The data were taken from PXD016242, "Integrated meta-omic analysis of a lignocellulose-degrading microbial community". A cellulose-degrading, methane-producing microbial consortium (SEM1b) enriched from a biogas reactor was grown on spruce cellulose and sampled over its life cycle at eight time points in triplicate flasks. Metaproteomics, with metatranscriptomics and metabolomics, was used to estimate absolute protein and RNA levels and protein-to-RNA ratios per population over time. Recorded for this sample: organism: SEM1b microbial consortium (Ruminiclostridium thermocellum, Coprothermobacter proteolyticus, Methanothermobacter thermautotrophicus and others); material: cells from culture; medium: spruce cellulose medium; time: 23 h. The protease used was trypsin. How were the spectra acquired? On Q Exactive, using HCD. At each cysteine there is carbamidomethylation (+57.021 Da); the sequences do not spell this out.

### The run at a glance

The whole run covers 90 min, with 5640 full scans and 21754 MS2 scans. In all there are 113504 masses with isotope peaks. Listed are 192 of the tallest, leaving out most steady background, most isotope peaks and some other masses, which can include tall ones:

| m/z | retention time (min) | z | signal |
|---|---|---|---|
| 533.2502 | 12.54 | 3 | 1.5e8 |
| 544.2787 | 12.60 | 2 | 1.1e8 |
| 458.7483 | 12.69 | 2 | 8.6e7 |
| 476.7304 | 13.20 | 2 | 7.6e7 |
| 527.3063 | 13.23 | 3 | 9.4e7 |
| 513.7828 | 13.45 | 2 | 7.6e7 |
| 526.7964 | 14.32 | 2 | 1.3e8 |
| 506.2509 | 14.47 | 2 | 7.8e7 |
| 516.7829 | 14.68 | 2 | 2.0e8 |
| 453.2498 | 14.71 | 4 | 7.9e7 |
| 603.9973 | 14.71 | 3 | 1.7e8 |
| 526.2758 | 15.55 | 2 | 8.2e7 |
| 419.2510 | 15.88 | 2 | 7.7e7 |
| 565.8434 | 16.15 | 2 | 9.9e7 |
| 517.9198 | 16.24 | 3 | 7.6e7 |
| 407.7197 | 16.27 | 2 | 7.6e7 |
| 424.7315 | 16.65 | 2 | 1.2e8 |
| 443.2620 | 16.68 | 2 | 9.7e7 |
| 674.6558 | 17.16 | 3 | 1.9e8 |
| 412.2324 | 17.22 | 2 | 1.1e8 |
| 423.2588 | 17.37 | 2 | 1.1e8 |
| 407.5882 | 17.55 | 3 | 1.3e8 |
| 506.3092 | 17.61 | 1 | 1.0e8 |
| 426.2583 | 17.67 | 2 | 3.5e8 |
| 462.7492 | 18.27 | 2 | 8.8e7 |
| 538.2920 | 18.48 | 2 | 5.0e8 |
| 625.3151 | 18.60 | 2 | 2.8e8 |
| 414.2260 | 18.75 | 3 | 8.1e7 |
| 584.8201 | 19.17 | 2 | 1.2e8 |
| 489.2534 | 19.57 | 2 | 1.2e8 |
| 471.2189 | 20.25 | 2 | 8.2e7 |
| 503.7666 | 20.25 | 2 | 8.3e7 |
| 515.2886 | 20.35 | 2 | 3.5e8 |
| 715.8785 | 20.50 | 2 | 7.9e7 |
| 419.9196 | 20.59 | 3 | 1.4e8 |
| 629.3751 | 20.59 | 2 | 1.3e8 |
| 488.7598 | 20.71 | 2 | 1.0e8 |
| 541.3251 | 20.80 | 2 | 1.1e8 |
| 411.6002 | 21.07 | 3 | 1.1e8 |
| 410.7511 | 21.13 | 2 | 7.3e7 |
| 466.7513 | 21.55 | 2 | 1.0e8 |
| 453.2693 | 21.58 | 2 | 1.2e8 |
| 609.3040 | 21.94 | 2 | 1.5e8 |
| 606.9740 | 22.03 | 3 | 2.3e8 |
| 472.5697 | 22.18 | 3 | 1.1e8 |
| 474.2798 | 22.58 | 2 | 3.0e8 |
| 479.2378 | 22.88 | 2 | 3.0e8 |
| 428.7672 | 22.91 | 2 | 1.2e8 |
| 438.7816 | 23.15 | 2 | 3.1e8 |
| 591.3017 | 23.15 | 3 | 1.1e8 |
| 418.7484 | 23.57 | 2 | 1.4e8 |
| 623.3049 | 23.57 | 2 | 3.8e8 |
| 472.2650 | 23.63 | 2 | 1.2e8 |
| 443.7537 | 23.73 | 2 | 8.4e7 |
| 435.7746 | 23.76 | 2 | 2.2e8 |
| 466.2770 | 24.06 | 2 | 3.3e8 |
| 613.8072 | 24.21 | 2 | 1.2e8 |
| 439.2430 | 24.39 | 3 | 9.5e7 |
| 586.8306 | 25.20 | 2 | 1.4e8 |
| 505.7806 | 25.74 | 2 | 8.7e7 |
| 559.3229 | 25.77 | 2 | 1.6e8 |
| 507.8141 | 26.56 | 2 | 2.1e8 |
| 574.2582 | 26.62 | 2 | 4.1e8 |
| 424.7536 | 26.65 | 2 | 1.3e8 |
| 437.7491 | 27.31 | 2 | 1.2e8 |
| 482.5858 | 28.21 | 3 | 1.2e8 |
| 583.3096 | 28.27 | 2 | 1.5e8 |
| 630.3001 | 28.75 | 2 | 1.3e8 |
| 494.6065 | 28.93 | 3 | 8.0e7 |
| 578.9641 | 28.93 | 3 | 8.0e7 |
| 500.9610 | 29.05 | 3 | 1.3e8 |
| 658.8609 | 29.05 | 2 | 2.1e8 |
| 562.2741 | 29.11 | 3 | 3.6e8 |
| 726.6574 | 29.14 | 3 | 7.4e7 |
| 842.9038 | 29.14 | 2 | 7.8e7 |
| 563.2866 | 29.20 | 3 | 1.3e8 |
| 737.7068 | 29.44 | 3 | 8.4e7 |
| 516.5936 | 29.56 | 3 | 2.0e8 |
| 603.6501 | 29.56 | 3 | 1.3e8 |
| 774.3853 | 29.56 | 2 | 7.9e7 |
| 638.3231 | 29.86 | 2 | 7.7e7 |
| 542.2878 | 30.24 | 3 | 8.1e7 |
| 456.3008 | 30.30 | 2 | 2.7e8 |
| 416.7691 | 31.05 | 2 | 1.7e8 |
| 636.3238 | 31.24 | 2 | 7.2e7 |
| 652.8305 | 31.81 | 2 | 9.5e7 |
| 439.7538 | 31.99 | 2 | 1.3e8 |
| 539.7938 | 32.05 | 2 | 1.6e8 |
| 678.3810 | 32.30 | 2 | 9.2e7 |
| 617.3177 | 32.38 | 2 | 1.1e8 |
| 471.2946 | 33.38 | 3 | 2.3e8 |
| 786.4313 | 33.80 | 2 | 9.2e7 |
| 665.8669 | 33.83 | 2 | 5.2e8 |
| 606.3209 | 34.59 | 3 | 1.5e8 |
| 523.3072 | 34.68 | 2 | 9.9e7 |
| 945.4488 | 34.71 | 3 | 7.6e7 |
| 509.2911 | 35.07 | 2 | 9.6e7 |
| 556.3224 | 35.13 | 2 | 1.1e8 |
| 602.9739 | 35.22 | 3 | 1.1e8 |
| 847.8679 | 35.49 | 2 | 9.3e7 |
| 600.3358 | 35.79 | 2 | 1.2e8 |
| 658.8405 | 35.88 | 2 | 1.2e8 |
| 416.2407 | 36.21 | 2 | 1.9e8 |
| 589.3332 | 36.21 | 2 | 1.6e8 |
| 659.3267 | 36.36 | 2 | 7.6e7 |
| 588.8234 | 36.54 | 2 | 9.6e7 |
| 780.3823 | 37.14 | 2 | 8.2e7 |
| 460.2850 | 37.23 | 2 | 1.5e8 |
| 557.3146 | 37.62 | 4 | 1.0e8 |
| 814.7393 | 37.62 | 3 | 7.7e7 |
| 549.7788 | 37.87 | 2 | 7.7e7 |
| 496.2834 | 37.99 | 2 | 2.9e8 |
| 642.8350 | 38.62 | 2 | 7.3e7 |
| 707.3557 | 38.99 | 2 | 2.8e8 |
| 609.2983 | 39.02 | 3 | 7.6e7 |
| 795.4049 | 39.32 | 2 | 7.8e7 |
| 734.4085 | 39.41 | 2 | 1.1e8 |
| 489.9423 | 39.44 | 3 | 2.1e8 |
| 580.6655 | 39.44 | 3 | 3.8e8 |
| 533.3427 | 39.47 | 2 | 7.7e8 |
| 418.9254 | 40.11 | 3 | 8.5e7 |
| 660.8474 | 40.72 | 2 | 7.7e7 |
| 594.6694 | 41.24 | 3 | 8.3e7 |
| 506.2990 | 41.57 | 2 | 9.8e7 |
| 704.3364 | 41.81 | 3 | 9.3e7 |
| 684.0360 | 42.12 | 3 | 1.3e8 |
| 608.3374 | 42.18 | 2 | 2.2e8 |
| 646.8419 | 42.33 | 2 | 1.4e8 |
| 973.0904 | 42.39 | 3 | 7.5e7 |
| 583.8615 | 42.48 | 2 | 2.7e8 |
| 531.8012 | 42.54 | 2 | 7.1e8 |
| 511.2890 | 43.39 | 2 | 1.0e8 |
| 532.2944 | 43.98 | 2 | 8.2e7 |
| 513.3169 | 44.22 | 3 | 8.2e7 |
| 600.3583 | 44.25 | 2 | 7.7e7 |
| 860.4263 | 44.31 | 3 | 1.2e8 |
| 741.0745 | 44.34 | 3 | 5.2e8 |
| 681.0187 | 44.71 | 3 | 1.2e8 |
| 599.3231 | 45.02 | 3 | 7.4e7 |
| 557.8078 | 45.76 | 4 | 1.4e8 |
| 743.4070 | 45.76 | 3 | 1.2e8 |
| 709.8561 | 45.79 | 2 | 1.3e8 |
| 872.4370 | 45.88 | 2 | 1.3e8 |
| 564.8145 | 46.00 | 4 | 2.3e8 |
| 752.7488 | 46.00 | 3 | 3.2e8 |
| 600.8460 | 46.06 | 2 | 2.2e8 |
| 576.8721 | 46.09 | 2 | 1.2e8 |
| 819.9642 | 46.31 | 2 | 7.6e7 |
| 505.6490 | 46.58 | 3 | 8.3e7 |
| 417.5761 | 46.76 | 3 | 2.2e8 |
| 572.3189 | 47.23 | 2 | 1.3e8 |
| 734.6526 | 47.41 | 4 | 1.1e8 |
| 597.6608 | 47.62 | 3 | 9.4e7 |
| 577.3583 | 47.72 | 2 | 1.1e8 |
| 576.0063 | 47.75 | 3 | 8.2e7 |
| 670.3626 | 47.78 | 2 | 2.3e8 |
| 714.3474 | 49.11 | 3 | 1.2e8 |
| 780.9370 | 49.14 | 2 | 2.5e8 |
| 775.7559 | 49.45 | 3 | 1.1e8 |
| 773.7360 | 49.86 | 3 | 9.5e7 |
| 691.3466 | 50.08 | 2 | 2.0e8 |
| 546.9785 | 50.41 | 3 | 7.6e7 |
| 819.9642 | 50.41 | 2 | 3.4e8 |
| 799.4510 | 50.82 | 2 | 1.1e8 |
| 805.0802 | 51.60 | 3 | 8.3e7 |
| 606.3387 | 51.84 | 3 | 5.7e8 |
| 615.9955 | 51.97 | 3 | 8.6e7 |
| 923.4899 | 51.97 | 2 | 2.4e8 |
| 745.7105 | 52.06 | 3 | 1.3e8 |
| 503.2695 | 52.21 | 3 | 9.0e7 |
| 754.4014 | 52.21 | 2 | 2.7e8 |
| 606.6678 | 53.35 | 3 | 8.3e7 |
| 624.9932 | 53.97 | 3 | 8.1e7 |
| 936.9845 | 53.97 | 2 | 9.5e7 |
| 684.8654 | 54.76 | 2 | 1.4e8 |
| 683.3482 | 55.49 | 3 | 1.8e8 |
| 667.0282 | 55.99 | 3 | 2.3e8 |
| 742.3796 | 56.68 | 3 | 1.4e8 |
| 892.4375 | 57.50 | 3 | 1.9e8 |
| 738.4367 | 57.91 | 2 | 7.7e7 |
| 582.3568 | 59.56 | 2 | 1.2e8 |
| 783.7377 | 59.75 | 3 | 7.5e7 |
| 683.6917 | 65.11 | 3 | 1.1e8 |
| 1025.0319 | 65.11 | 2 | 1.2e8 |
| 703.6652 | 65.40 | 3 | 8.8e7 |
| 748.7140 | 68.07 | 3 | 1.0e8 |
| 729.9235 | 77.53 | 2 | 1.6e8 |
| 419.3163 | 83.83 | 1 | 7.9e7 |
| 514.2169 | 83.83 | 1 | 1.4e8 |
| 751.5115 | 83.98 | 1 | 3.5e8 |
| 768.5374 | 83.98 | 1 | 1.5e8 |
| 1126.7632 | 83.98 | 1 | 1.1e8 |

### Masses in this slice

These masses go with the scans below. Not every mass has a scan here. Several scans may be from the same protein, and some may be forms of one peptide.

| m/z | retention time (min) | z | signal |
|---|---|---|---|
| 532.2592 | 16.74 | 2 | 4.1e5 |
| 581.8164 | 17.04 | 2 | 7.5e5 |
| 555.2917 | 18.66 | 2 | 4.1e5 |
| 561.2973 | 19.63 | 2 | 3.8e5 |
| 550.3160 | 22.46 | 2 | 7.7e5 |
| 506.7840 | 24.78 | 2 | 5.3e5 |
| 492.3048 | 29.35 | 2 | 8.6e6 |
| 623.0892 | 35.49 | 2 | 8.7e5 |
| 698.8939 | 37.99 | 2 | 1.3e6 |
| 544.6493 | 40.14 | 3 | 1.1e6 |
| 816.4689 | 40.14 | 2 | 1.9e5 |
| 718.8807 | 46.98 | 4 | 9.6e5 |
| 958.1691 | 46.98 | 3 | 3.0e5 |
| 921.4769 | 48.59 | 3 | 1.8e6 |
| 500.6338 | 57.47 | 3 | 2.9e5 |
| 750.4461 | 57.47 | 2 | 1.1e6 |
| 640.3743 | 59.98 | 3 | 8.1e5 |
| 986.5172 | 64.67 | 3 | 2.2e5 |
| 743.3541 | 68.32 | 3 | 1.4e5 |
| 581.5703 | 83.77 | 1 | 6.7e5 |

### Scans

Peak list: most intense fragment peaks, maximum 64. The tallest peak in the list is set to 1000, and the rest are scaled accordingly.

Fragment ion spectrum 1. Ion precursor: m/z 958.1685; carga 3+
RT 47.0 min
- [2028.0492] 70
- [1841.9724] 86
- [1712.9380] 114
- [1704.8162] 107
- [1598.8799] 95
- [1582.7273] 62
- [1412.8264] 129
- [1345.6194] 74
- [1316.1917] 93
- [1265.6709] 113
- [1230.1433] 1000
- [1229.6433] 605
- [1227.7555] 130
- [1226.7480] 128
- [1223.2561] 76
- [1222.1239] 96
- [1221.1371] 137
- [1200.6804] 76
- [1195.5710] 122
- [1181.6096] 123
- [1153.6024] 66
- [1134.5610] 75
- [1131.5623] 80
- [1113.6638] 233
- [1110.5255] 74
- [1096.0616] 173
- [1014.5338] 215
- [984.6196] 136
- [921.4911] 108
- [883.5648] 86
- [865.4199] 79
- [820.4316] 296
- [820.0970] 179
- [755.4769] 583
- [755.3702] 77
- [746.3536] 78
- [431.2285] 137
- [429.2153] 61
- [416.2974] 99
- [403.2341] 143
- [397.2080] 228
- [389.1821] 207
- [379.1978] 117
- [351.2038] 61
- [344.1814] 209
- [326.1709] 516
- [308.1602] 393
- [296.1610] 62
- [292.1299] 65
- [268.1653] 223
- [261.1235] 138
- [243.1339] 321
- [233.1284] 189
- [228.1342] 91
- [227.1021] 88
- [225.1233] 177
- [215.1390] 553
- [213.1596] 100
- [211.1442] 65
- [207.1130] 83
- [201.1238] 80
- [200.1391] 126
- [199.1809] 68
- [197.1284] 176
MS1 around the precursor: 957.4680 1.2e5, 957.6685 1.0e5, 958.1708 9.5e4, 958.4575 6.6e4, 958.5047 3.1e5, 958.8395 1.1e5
First choice: EITAPGLYWENGEWIETKPLEIKR [very strong, 99%]
Source protein: Saccharopine dehydrogenase (Cst_c17970, L7VPQ1, Thermoclostridium stercorarium)
Peak identities: 200.1391: y3-NH3++, 211.1442: internal-PL, 215.1390: a2, 225.1233: b2-H2O, 243.1339: b2, 268.1653: internal-PGL, 326.1709: b3-H2O, 344.1814: b3, 397.2080: b4-H2O, 416.2974: y3, 429.2153: internal-EWI, 431.2285: internal-PGLY, 746.3536: internal-PGLYWE, 755.4769: y6, 883.5648: y7, 921.4911: y15++, 984.6196: y8, 1014.5338: y16++, 1096.0616: y17++, 1113.6638: y9, 1221.1371: y20-NH3++, 1226.7480: y10, 1227.7555: y10 iso1, 1229.6433: y20++, 1230.1433: y20++ iso1, 1412.8264: y11, 1598.8799: y13, 1712.9380: y14, 1841.9724: y15, 2028.0492: y16

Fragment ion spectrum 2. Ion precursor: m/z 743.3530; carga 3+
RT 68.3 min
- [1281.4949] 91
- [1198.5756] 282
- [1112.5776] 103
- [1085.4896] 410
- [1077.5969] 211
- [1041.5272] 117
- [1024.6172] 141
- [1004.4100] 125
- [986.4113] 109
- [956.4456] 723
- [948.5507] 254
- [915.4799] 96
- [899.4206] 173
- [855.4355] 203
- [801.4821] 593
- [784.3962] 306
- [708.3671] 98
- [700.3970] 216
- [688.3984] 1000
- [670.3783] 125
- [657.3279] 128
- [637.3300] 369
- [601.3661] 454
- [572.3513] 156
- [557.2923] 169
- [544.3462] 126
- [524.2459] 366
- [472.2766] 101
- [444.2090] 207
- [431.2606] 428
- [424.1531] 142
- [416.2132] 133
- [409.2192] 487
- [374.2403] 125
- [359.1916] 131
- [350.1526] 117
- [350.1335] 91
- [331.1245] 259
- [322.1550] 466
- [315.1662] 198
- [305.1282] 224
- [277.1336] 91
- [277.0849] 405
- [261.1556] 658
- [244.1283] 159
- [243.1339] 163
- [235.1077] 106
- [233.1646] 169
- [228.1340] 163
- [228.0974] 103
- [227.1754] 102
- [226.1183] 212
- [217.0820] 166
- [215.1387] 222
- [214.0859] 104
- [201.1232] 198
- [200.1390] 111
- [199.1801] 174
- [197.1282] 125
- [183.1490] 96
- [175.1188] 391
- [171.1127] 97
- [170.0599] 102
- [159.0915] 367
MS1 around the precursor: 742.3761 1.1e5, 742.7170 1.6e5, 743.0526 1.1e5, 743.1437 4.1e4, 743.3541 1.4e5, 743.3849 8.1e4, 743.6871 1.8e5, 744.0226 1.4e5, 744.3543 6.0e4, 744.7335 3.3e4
First choice: WYEGYTGFM(+15.99)EFLSGLGINK [very strong, 99%]
Source protein: Lipoprotein (Cthe_1098, A3DEF1, Acetivibrio thermocellus)
Peak identities: 159.0915: imm W, 228.1340: internal-GLG, 244.1283: y2-NH3, 261.1556: y2, 315.1662: internal-SGLG, 322.1550: a2, 350.1335: internal-YEG, 350.1526: b2, 374.2403: y3, 424.1531: internal-FM(+15.99)E, 431.2606: y4, 544.3462: y5, 601.3661: y6, 688.3984: y7, 801.4821: y8, 948.5507: y9, 986.4113: b8-H2O, 1004.4100: b8, 1077.5969: y10

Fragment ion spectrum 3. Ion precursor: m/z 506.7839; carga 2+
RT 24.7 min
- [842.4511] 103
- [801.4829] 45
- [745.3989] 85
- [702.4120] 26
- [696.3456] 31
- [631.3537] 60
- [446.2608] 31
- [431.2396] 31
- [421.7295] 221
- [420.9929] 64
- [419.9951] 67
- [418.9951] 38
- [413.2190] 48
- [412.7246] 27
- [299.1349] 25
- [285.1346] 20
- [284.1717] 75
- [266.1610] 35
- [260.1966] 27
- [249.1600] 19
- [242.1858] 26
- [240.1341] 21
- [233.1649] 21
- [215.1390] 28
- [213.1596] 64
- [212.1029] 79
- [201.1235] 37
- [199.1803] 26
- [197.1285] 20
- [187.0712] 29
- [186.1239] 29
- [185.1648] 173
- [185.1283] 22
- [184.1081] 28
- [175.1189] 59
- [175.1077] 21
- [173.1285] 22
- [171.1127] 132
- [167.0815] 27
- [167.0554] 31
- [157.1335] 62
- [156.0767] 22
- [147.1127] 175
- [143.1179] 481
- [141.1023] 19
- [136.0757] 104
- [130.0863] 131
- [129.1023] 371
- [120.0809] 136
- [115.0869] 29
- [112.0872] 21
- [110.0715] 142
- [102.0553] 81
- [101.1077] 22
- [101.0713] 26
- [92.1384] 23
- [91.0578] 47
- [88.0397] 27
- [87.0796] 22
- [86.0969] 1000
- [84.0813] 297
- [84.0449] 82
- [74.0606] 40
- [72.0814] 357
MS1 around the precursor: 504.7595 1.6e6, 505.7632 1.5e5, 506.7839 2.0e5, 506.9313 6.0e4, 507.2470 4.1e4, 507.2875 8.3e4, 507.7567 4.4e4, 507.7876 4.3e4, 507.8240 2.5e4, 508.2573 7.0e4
First choice: GLPNSLFHK [very strong, 99%]
Source protein: Lipoprotein (Cthe_1098, A3DEF1, Acetivibrio thermocellus)
Peak identities: 84.0813: imm K-NH3, 86.0969: imm L/I, 101.1077: imm K, 110.0715: imm H, 120.0809: imm F, 129.1023: y1-H2O, 130.0863: y1-NH3, 143.1179: a2, 147.1127: y1, 171.1127: b2, 173.1285: internal-SL-CO, 184.1081: internal-PN-CO, 201.1235: internal-SL, 212.1029: internal-PN, 266.1610: y2-H2O, 284.1717: y2, 285.1346: internal-FH, 299.1349: internal-PNS, 412.7246: y7-H2O++, 413.2190: y7-NH3++, 421.7295: y7++, 431.2396: y3, 631.3537: y5, 696.3456: internal-PNSLFH, 745.3989: y6, 842.4511: y7

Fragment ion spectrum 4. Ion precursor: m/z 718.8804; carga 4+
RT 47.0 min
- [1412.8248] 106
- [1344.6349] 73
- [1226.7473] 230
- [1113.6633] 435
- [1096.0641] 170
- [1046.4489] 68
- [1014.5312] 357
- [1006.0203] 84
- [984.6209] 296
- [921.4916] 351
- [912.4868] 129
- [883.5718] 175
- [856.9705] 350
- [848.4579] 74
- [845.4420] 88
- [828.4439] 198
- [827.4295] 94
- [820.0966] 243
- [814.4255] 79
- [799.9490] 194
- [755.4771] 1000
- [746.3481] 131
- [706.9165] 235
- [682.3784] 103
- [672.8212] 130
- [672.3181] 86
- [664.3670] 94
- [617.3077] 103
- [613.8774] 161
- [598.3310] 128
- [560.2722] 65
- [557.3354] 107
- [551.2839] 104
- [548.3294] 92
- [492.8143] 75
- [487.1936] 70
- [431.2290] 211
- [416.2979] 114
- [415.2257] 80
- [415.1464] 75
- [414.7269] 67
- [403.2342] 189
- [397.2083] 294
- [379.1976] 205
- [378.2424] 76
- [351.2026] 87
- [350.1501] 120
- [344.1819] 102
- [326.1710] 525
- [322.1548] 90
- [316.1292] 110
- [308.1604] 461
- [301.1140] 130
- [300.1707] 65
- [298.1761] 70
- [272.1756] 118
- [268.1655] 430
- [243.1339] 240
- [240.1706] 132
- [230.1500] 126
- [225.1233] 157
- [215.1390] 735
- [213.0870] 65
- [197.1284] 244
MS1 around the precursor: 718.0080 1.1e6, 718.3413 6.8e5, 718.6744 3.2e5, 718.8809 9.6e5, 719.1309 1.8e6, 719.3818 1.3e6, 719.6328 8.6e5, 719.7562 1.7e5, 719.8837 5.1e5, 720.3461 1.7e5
Same neutral mass as scan 1, in a different charge state and at about the same time. Shared peaks include that scan's y7, y8, y9, y10, y11, y15++, y16++ and y17++.
First choice: EITAPGLYWENGEWIETKPLEIKR [very strong, 99%]
Source protein: Saccharopine dehydrogenase (Cst_c17970, L7VPQ1, Thermoclostridium stercorarium)
Peak identities: 215.1390: a2, 225.1233: b2-H2O, 230.1500: internal-TK, 243.1339: b2, 268.1655: internal-PGL, 272.1756: internal-WI-CO, 300.1707: internal-WI, 301.1140: internal-ENG, 316.1292: internal-WE, 322.1548: internal-YW-CO, 326.1710: b3-H2O, 344.1819: b3, 350.1501: internal-YW, 378.2424: y6++, 397.2083: b4-H2O, 416.2979: y3, 431.2290: internal-PGLY, 487.1936: internal-WENG, 492.8143: y8++, 548.3294: y9-H2O++, 551.2839: b6-H2O, 557.3354: y9++, 613.8774: y10++, 617.3077: internal-PGLYW, 664.3670: b7-H2O, 682.3784: b7, 706.9165: y11++, 746.3481: internal-PGLYWE, 755.4771: y6, 799.9490: y13++, 820.0966: y20+++, 827.4295: b8-H2O, 845.4420: b8, 848.4579: y14-NH3++, 856.9705: y14++, 883.5718: y7, 912.4868: y15-H2O++, 921.4916: y15++, 984.6209: y8, 1006.0203: y16-NH3++, 1014.5312: y16++, 1096.0641: y17++, 1113.6633: y9, 1226.7473: y10, 1412.8248: y11

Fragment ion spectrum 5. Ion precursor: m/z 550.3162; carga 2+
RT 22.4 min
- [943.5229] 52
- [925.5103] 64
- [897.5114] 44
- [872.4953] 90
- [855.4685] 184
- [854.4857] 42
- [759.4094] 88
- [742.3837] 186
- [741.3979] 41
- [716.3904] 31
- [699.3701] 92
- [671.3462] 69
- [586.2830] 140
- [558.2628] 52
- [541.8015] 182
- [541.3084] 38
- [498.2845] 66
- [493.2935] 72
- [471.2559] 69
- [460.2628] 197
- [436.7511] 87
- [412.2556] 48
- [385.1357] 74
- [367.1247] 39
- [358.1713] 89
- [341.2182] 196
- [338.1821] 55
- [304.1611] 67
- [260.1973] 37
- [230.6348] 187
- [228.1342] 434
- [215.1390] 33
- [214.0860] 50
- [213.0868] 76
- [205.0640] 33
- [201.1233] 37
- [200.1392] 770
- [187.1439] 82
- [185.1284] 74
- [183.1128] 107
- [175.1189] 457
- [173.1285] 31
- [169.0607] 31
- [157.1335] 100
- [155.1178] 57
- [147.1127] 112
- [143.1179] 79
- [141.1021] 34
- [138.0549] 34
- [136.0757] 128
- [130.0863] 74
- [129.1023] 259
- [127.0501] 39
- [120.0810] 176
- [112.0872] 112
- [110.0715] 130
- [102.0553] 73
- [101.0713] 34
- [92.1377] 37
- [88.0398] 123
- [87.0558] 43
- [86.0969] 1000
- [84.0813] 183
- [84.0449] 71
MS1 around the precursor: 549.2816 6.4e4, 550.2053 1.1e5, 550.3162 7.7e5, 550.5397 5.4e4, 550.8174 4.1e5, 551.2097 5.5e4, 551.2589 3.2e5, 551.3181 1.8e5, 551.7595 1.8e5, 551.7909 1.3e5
First choice: NLLALDRER [very strong, 99%]
Source protein: Lipoprotein (Cthe_1098, A3DEF1, Acetivibrio thermocellus)
Peak identities: 84.0449: imm E-H2O, 86.0969: imm L/I, 87.0558: a1, 88.0398: imm D, 102.0553: imm E, 112.0872: imm R-NH3, 157.1335: internal-LA-CO, 175.1189: y1, 185.1284: internal-LA, 200.1392: a2, 228.1342: b2, 304.1611: y2, 341.2182: b3, 412.2556: b4, 436.7511: y7++, 460.2628: y3, 493.2935: y8++, 541.3084: parent-H2O++, 541.8015: parent-NH3++, 558.2628: y4-NH3, 671.3462: y5-NH3, 741.3979: y6-H2O, 742.3837: y6-NH3, 759.4094: y6, 854.4857: y7-H2O, 855.4685: y7-NH3, 872.4953: y7, 897.5114: a8, 925.5103: b8

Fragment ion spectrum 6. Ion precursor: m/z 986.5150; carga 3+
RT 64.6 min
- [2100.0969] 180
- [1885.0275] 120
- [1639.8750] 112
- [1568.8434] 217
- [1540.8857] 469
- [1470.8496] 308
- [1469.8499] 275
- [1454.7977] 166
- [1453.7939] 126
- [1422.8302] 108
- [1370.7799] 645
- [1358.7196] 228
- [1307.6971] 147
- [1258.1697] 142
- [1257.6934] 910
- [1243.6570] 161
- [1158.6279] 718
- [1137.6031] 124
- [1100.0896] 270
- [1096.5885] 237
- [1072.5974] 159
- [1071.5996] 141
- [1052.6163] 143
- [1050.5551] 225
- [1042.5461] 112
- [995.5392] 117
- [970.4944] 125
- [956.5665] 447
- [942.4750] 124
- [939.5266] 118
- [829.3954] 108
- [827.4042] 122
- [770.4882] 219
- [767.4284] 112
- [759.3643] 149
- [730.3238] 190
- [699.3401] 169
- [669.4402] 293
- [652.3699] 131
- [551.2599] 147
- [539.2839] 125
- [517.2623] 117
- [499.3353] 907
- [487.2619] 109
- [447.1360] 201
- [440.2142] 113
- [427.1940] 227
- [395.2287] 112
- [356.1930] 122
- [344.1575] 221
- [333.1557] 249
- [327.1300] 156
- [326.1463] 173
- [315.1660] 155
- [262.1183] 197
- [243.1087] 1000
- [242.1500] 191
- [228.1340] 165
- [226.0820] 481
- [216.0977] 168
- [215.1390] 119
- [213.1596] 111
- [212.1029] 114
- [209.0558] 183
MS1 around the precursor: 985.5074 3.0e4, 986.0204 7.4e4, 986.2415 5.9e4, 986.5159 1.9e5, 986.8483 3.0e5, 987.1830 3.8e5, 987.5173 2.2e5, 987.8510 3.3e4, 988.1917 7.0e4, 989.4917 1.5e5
First choice: NQTTTNVVSEDDIAVIVSDWTGIPVKR [very strong, 99%]
Source protein: ATPase AAA-2 domain protein (Cthe_1789, A3DGD1, Acetivibrio thermocellus)
Peak identities: 213.1596: internal-VI, 216.0977: internal-TN, 226.0820: b2-NH3, 243.1087: b2, 315.1660: internal-TNV, 326.1463: b3-H2O, 327.1300: b3-NH3, 344.1575: b3, 427.1940: b4-H2O, 447.1360: internal-SEDD, 499.3353: y4, 669.4402: y6, 759.3643: b7, 770.4882: y7, 956.5665: y8, 1050.5551: y19++, 1071.5996: y9, 1072.5974: y9 iso1, 1100.0896: y20++, 1158.6279: y10, 1257.6934: y11, 1307.6971: y24++, 1370.7799: y12, 1469.8499: y13, 1470.8496: y13 iso1, 1540.8857: y14, 2100.0969: y19

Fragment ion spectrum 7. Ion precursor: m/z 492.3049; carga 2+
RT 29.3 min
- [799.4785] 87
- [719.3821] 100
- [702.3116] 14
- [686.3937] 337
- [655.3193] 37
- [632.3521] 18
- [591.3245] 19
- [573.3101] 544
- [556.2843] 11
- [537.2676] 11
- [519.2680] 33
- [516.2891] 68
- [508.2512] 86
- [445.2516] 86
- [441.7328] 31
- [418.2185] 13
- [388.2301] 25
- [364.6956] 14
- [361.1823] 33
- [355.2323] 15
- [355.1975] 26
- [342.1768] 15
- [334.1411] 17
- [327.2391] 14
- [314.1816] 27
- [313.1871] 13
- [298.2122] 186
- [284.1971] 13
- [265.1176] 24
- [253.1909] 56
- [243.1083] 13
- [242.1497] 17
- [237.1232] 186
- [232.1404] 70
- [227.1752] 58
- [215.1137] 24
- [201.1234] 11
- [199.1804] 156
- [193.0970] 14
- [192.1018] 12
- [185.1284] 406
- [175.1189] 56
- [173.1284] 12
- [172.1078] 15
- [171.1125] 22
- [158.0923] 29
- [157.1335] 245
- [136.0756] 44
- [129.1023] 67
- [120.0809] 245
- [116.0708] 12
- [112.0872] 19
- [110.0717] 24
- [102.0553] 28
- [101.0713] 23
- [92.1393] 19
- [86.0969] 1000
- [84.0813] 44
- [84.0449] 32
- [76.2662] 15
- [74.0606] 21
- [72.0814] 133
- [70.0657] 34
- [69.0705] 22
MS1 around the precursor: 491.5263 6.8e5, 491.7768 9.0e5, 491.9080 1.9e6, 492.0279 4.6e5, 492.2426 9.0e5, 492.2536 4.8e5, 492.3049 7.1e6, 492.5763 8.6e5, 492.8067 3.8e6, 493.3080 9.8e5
First choice: ALIIGAGGVGR [very strong, 99%]
Source protein: Saccharopine dehydrogenase (Cst_c17970, L7VPQ1, Thermoclostridium stercorarium)
Peak identities: 72.0814: imm V, 86.0969: imm L/I, 112.0872: imm R-NH3, 157.1335: a2, 158.0923: y1-NH3, 171.1125: internal-IG, 175.1189: y1, 185.1284: b2, 199.1804: internal-LI-CO, 215.1137: y2-NH3, 227.1752: internal-LI, 232.1404: y2, 242.1497: internal-IGA, 243.1083: internal-GAGG, 284.1971: internal-IIG, 298.2122: b3, 314.1816: y3-NH3, 355.2323: internal-IIGA, 388.2301: y4, 445.2516: y5, 516.2891: y6, 556.2843: y7-NH3, 573.3101: y7, 686.3937: y8, 799.4785: y9
Likely co-fragmented peptide: TYSITGWR (2+, m/z 492.25): 265.1176: b2, 418.2185: y3, 519.2680: y4, 632.3521: y5, 719.3821: y6

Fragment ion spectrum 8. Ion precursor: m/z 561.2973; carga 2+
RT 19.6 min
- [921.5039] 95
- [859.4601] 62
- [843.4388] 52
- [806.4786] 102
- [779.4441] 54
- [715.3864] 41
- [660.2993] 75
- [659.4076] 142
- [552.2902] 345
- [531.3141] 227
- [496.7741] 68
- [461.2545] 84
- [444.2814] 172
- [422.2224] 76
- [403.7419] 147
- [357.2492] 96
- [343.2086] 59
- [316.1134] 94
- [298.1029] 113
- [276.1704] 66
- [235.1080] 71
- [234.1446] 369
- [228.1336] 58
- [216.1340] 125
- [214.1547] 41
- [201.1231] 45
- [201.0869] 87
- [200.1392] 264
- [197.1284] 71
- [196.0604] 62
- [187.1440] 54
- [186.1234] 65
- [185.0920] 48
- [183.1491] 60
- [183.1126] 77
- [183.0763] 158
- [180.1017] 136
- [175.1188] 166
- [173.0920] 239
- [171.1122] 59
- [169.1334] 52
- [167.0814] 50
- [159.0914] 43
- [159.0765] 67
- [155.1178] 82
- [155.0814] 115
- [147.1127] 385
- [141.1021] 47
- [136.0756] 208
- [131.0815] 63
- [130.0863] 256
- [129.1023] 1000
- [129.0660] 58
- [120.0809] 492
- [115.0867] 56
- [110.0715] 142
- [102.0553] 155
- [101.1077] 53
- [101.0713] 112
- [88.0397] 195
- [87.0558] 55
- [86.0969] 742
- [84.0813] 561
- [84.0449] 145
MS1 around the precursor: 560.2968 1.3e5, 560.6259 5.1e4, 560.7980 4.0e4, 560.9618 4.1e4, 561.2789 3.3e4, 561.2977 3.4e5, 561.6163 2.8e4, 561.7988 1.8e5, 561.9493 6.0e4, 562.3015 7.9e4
First choice: EADFKSPLSK [very strong, 99%]
Source protein: Lipoprotein (Cthe_1098, A3DEF1, Acetivibrio thermocellus)
Peak identities: 84.0449: imm E-H2O, 84.0813: imm K-NH3, 86.0969: imm L/I, 88.0397: imm D, 101.1077: imm K, 102.0553: a1, 120.0809: imm F, 129.1023: y1-H2O, 130.0863: y1-NH3, 147.1127: y1, 167.0814: internal-SP-H2O, 173.0920: a2, 183.0763: b2-H2O, 183.1126: internal-LS-H2O, 185.0920: internal-SP, 201.0869: b2, 201.1231: internal-LS, 216.1340: y2-H2O, 234.1446: y2, 276.1704: internal-FK, 298.1029: b3-H2O, 316.1134: b3, 403.7419: y7++, 444.2814: y4, 461.2545: y8++, 496.7741: y9++, 531.3141: y5, 552.2902: parent-H2O++, 659.4076: y6, 660.2993: b6-H2O, 806.4786: y7, 921.5039: y8

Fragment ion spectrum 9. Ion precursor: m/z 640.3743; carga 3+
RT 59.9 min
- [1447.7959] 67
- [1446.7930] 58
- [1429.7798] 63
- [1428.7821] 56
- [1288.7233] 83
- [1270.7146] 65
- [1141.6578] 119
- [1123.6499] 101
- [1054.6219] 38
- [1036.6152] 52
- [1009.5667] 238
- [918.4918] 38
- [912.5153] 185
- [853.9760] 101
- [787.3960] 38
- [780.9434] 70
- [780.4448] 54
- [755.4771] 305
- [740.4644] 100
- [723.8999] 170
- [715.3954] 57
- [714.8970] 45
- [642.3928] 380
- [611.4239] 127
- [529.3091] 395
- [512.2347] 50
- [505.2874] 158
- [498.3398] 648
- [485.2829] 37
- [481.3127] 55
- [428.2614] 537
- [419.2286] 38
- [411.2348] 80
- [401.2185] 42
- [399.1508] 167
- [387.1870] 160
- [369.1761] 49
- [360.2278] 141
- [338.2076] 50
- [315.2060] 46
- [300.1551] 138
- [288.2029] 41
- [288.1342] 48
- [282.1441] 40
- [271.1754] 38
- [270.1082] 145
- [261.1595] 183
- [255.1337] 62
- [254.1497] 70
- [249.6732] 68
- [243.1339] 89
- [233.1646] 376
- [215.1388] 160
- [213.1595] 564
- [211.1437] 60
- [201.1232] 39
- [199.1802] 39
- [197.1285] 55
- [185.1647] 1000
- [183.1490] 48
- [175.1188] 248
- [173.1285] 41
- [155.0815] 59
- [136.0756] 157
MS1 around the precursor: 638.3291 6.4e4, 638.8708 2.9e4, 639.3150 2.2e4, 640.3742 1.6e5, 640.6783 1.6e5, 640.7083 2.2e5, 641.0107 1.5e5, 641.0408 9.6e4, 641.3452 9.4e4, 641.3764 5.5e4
First choice: unassigned

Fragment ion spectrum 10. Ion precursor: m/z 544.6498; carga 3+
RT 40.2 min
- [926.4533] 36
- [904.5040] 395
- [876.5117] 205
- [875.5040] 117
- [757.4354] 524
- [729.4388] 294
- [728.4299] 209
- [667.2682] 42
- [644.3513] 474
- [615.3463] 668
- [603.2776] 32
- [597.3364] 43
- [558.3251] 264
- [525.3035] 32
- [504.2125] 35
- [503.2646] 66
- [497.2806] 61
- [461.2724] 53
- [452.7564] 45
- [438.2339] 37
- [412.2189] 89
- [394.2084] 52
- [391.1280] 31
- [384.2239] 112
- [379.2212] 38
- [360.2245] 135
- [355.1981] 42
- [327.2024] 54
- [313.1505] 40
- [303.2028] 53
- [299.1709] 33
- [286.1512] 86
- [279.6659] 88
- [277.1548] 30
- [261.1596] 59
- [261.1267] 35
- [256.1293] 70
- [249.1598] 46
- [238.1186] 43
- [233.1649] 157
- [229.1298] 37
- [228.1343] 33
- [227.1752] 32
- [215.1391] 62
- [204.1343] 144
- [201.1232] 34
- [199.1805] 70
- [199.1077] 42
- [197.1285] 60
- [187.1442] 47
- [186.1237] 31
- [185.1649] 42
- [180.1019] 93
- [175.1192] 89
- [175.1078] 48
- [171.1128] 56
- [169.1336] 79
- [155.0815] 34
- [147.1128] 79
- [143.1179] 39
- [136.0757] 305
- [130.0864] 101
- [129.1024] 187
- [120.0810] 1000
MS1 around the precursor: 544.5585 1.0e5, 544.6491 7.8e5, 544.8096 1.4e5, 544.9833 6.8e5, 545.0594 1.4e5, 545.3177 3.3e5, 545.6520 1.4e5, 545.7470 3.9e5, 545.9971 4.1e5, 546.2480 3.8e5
First choice: RPVGSFIFLGPTGVGK [very strong, 99%]
Source protein: ATPase AAA-2 domain protein (Cthe_1789, A3DGD1, Acetivibrio thermocellus)
Peak identities: 120.0810: imm F, 129.1024: y1-H2O, 130.0864: y1-NH3, 143.1179: internal-LG-CO, 147.1128: y1, 155.0815: internal-GP, 169.1336: internal-PV-CO, 171.1128: internal-LG, 186.1237: y2-H2O, 197.1285: internal-PV, 199.1077: internal-PT, 204.1343: y2, 233.1649: internal-FI-CO, 238.1186: internal-GPT-H2O, 256.1293: internal-GPT, 261.1596: internal-FI, 279.6659: y6++, 299.1709: y7-H2O++, 303.2028: y3, 313.1505: internal-GPTG, 355.1981: internal-PTGV, 360.2245: y4, 379.2212: b7++, 412.2189: internal-PTGVG, 452.7564: b8++, 461.2724: y5, 497.2806: b5, 558.3251: y6, 597.3364: y7-H2O, 615.3463: y7, 644.3513: b6, 728.4299: y8, 729.4388: a7, 757.4354: b7, 875.5040: y9, 876.5117: a8, 904.5040: b8

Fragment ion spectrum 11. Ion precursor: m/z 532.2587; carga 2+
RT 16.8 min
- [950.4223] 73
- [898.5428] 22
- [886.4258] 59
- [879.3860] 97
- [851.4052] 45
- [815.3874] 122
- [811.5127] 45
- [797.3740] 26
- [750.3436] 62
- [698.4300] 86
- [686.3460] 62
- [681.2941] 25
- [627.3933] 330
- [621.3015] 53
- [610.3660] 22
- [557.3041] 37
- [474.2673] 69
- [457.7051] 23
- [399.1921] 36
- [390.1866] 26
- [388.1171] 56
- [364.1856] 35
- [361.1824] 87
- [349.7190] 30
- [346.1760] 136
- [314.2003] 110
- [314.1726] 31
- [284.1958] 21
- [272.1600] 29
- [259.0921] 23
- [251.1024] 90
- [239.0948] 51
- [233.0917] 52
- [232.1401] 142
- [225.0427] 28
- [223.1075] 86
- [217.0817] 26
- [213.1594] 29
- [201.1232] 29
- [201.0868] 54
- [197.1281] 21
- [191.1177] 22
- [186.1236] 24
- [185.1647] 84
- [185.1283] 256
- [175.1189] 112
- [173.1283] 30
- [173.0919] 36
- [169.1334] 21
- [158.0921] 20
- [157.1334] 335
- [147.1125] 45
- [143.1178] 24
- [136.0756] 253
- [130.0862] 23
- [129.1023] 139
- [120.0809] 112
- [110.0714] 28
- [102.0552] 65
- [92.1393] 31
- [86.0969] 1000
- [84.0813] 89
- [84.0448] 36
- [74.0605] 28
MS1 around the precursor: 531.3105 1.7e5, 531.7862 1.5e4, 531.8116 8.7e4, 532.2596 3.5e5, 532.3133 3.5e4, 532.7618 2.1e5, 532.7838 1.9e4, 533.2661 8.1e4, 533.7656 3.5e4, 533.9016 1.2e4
First choice: LAEEM(+15.99)LEGR [very strong, 99%]
Source protein: ATPase AAA-2 domain protein (Cthe_1789, A3DGD1, Acetivibrio thermocellus)
Peak identities: 84.0448: imm E-H2O, 86.0969: imm L/I, 102.0552: imm E, 157.1334: a2, 158.0921: y1-NH3, 173.0919: internal-AE-CO, 175.1189: y1, 185.1283: b2, 201.0868: internal-AE, 232.1401: y2, 259.0921: internal-EE, 314.1726: b3, 361.1824: y3, 474.2673: y4, 557.3041: y5-CH4SO, 621.3015: y5, 686.3460: y6-CH4SO, 750.3436: y6, 815.3874: y7-CH4SO, 879.3860: y7, 886.4258: y8-CH4SO, 950.4223: y8

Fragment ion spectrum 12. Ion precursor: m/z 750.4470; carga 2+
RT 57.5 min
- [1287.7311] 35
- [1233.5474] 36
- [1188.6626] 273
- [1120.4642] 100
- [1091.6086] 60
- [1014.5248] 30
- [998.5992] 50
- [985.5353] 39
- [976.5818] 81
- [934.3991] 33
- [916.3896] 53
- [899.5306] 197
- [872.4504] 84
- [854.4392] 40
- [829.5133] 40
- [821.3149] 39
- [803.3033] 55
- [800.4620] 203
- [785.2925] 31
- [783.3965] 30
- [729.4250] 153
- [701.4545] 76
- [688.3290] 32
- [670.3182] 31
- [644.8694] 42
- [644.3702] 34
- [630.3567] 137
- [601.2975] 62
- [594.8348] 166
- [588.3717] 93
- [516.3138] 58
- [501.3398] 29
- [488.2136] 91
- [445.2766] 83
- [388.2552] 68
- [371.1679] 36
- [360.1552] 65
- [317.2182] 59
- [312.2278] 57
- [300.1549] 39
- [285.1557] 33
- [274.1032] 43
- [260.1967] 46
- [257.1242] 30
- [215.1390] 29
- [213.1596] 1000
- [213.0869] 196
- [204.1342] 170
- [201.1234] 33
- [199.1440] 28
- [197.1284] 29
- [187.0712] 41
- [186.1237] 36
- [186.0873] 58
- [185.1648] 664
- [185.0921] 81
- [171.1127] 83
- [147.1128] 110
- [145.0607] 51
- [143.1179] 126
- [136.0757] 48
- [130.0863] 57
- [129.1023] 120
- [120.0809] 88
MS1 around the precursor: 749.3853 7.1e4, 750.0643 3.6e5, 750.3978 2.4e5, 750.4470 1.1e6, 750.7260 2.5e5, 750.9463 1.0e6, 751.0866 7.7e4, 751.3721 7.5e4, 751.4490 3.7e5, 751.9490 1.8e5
First choice: VIVPDFQLSLAIGK [very strong, 99%]
Source protein: Transcription termination/antitermination protein NusA (nusA, L7VMW8, Thermoclostridium stercorarium)
Peak identities: 120.0809: imm F, 129.1023: y1-H2O, 130.0863: y1-NH3, 143.1179: internal-IG-CO, 147.1128: y1, 171.1127: internal-IG, 185.0921: internal-PD-CO, 185.1648: a2, 186.1237: y2-H2O, 197.1284: internal-VP, 201.1234: internal-LS, 204.1342: y2, 213.0869: internal-PD, 213.1596: b2, 312.2278: b3, 317.2182: y3, 360.1552: internal-PDF, 388.2552: y4, 488.2136: internal-PDFQ, 501.3398: y5, 588.3717: y6, 594.8348: y11++, 601.2975: internal-PDFQL, 644.3702: y12++, 644.8694: y12++ iso1, 688.3290: internal-PDFQLS, 701.4545: y7, 829.5133: y8, 976.5818: y9, 1091.6086: y10, 1188.6626: y11, 1287.7311: y12

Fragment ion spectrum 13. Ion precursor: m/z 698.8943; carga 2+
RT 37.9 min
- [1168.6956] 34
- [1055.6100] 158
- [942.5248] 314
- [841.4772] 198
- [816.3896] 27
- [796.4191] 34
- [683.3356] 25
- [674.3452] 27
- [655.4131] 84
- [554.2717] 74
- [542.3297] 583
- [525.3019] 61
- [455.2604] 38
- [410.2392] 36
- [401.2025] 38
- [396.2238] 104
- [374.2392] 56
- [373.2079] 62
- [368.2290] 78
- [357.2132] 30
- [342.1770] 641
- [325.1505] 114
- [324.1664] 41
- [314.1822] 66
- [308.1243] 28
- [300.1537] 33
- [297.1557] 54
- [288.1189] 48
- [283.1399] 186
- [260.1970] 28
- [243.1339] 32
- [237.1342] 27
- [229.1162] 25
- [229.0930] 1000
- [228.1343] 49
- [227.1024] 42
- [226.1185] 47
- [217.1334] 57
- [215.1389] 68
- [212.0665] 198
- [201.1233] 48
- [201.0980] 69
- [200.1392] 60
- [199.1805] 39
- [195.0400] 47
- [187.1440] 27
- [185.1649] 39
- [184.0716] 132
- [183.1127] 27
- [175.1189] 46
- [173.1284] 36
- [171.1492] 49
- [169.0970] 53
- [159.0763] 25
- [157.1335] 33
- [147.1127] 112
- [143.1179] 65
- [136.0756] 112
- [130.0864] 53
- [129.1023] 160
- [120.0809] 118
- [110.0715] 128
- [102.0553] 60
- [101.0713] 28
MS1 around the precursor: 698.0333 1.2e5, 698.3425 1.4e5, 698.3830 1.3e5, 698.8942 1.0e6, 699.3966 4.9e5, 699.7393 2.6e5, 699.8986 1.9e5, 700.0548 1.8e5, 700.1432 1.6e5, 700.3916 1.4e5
First choice: NNLLTGEIPANIK [very strong, 99%]
Source protein: Lipoprotein (Cthe_1098, A3DEF1, Acetivibrio thermocellus)
Peak identities: 102.0553: imm E, 129.1023: y1-H2O, 130.0864: y1-NH3, 147.1127: y1, 159.0763: internal-TG, 169.0970: internal-PA, 187.1440: internal-LT-CO, 200.1392: internal-NL-CO, 201.0980: a2, 212.0665: b2-NH3, 215.1389: internal-LT, 228.1343: internal-NL, 229.0930: b2, 243.1339: internal-EI, 260.1970: y2, 283.1399: internal-PAN, 288.1189: internal-TGE, 300.1537: internal-GEI, 314.1822: a3, 324.1664: b3-H2O, 325.1505: b3-NH3, 342.1770: b3, 357.2132: y3-NH3, 374.2392: y3, 396.2238: internal-IPAN, 401.2025: internal-LTGE, 455.2604: b4, 525.3019: y5-NH3, 542.3297: y5, 655.4131: y6, 841.4772: y8, 942.5248: y9, 1055.6100: y10, 1168.6956: y11

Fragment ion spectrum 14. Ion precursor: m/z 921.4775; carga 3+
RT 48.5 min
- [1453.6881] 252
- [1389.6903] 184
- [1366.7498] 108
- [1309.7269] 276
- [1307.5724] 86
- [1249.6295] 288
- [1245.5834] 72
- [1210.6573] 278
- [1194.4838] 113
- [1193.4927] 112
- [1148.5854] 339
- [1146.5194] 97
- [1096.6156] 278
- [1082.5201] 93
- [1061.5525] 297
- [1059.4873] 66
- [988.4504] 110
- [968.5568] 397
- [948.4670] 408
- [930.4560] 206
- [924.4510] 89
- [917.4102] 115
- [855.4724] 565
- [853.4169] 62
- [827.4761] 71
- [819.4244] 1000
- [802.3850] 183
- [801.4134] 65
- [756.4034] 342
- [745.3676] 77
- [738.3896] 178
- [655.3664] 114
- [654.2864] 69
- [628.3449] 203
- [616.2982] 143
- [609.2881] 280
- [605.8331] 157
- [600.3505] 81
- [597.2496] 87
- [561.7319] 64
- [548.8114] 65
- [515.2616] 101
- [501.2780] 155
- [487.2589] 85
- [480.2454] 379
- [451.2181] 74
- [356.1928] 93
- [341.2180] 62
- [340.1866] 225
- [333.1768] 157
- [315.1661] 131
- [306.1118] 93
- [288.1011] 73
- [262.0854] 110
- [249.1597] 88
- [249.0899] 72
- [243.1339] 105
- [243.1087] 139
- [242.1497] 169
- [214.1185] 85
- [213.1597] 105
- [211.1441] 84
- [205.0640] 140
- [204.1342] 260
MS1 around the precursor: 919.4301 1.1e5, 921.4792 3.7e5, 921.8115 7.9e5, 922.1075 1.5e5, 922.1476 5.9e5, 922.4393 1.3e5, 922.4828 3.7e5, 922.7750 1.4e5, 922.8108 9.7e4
First choice: YLTHLQVLQNVGM(+15.99)TSIEPIEFEGK [very strong, 99%]
Source protein: Saccharopine dehydrogenase (Cst_c17970, L7VPQ1, Thermoclostridium stercorarium)
Peak identities: 204.1342: y2, 205.0640: internal-GM(+15.99), 211.1441: internal-PI, 213.1597: internal-VL, 214.1185: internal-NV, 242.1497: internal-LQ, 243.1087: internal-QN, 243.1339: internal-IE, 249.0899: internal-M(+15.99)T, 249.1597: a2, 288.1011: internal-GM(+15.99)T-H2O, 306.1118: internal-GM(+15.99)T, 315.1661: y3-H2O, 333.1768: y3, 340.1866: internal-IEP, 341.2180: internal-LQV, 356.1928: internal-LQN, 480.2454: y4, 487.2589: internal-PIEF, 515.2616: b4, 548.8114: b9++, 600.3505: a5, 605.8331: b10++, 609.2881: y5, 616.2982: internal-PIEFE, 628.3449: b5, 655.3664: b11++, 738.3896: b6-H2O, 756.4034: b6, 801.4134: y7-H2O, 819.4244: y7, 827.4761: a7, 855.4724: b7, 930.4560: y8-H2O, 948.4670: y8, 968.5568: b8, 1061.5525: y9, 1096.6156: b9, 1148.5854: y10, 1210.6573: b10, 1249.6295: y11, 1309.7269: b11, 1366.7498: b12, 1389.6903: y13-CH4SO, 1453.6881: y13

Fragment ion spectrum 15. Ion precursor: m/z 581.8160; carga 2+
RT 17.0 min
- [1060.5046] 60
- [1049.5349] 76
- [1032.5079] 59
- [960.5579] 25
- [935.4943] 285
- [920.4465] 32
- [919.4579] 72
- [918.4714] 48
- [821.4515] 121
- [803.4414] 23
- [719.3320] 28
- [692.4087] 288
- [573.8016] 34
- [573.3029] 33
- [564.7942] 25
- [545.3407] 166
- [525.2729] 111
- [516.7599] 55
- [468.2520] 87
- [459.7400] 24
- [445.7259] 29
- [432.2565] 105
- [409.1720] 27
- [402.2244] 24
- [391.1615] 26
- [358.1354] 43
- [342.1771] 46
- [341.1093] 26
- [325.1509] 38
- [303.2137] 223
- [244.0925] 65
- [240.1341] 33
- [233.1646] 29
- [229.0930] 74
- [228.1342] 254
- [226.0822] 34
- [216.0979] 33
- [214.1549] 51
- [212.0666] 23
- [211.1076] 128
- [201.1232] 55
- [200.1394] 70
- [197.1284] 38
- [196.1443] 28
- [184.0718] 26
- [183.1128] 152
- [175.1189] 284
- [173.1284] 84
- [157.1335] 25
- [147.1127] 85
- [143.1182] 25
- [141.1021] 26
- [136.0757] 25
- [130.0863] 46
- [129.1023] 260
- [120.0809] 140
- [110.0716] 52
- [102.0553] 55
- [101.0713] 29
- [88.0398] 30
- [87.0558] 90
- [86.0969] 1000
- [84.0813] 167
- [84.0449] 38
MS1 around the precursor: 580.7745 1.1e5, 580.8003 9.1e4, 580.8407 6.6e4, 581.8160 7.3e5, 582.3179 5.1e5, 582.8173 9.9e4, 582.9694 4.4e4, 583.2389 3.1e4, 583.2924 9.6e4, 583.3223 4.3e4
First choice: LNNEFIEKR [very strong, 99%]
Source protein: Lipoprotein (Cthe_1098, A3DEF1, Acetivibrio thermocellus)
Peak identities: 84.0449: imm E-H2O, 84.0813: imm K-NH3, 86.0969: imm L/I, 87.0558: imm N, 102.0553: imm E, 120.0809: imm F, 175.1189: y1, 200.1394: a2, 211.1076: b2-NH3, 216.0979: internal-NE-CO, 226.0822: internal-NE-H2O, 228.1342: b2, 229.0930: internal-NN, 244.0925: internal-NE, 303.2137: y2, 325.1509: b3-NH3, 342.1771: b3, 358.1354: internal-NNE, 391.1615: internal-NEF, 402.2244: y6-H2O++, 432.2565: y3, 459.7400: y7-NH3++, 468.2520: y7++, 516.7599: y8-NH3++, 525.2729: y8++, 545.3407: y4, 573.3029: parent-NH3++, 573.8016: parent-NH3++ iso1, 692.4087: y5, 803.4414: y6-H2O, 821.4515: y6, 918.4714: y7-NH3, 935.4943: y7, 1032.5079: y8-NH3, 1049.5349: y8

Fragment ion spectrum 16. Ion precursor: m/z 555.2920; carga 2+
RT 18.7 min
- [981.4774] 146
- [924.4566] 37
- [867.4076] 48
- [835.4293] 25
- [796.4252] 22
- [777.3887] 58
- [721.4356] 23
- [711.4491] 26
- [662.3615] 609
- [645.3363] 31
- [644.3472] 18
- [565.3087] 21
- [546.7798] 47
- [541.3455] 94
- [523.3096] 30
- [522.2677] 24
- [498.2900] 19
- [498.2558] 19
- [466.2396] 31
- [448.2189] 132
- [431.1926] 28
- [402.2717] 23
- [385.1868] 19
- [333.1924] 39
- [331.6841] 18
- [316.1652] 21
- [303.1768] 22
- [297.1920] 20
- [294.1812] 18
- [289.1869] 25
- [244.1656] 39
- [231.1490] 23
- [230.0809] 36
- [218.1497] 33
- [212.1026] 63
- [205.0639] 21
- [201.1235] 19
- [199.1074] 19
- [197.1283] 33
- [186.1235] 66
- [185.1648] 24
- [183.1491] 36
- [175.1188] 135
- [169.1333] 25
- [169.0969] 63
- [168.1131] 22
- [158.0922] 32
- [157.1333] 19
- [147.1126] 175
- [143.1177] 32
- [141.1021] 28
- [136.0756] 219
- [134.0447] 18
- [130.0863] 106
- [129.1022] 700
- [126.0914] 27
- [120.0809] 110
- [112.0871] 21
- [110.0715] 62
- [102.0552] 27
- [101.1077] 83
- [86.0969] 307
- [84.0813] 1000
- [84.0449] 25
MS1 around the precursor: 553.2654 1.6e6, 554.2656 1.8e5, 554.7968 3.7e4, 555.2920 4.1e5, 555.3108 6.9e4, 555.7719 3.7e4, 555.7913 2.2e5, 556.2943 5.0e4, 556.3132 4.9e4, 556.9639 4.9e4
First choice: KGFDPVYGAR [very strong, 99%]
Source protein: ATPase AAA-2 domain protein (Cthe_1789, A3DGD1, Acetivibrio thermocellus)
Peak identities: 84.0813: imm K-NH3, 101.1077: a1, 112.0871: imm R-NH3, 120.0809: imm F, 136.0756: imm Y, 158.0922: y1-NH3, 168.1131: b2-H2O, 169.0969: b2-NH3, 175.1188: y1, 186.1235: b2, 303.1768: y3, 316.1652: b3-NH3, 331.6841: y6++, 333.1924: b3, 431.1926: b4-NH3, 448.2189: b4, 466.2396: y4, 546.7798: parent-NH3++, 565.3087: y5, 645.3363: y6-NH3, 662.3615: y6, 777.3887: y7, 924.4566: y8, 981.4774: y9

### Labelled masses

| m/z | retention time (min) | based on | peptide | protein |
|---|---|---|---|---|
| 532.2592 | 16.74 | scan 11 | LAEEM(+15.99)LEGR | ATPase AAA-2 domain protein (A3DGD1) |
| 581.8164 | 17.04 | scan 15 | LNNEFIEKR | Lipoprotein (A3DEF1) |
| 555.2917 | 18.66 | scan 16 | KGFDPVYGAR | ATPase AAA-2 domain protein (A3DGD1) |
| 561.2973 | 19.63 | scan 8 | EADFKSPLSK | Lipoprotein (A3DEF1) |
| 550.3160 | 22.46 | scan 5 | NLLALDRER | Lipoprotein (A3DEF1) |
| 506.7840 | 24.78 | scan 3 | GLPNSLFHK | Lipoprotein (A3DEF1) |
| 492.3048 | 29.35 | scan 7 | ALIIGAGGVGR | Saccharopine dehydrogenase (L7VPQ1) |
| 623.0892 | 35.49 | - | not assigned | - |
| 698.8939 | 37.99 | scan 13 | NNLLTGEIPANIK | Lipoprotein (A3DEF1) |
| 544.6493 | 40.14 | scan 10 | RPVGSFIFLGPTGVGK | ATPase AAA-2 domain protein (A3DGD1) |
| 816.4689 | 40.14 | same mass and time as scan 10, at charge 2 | RPVGSFIFLGPTGVGK | ATPase AAA-2 domain protein (A3DGD1) |
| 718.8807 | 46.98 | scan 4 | EITAPGLYWENGEWIETKPLEIKR | Saccharopine dehydrogenase (L7VPQ1) |
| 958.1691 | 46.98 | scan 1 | EITAPGLYWENGEWIETKPLEIKR | Saccharopine dehydrogenase (L7VPQ1) |
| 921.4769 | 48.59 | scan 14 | YLTHLQVLQNVGM(+15.99)TSIEPIEFEGK | Saccharopine dehydrogenase (L7VPQ1) |
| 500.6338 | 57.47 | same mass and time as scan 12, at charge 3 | VIVPDFQLSLAIGK | nusA |
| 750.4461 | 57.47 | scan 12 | VIVPDFQLSLAIGK | nusA |
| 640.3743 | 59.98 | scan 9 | not assigned | - |
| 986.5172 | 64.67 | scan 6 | NQTTTNVVSEDDIAVIVSDWTGIPVKR | ATPase AAA-2 domain protein (A3DGD1) |
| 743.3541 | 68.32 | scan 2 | WYEGYTGFM(+15.99)EFLSGLGINK | Lipoprotein (A3DEF1) |
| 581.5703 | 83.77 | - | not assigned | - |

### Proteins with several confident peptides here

- Scans 1, 4, 7 and 14: 3 peptides of Saccharopine dehydrogenase (Cst_c17970, L7VPQ1, Thermoclostridium stercorarium). These scans cover residues 4-14, 190-213 and 256-279 of its 399 residues.
- Scans 2, 3, 5, 8, 13 and 15: 6 peptides of Lipoprotein (Cthe_1098, A3DEF1, Acetivibrio thermocellus). These scans cover residues 74-86, 157-165, 220-229, 234-242, 269-277 and 285-303 of its 429 residues.
- Scans 6, 10, 11 and 16: 4 peptides of ATPase AAA-2 domain protein (Cthe_1789, A3DGD1, Acetivibrio thermocellus). These scans cover residues 465-491, 537-552, 757-766 and 780-788 of its 818 residues.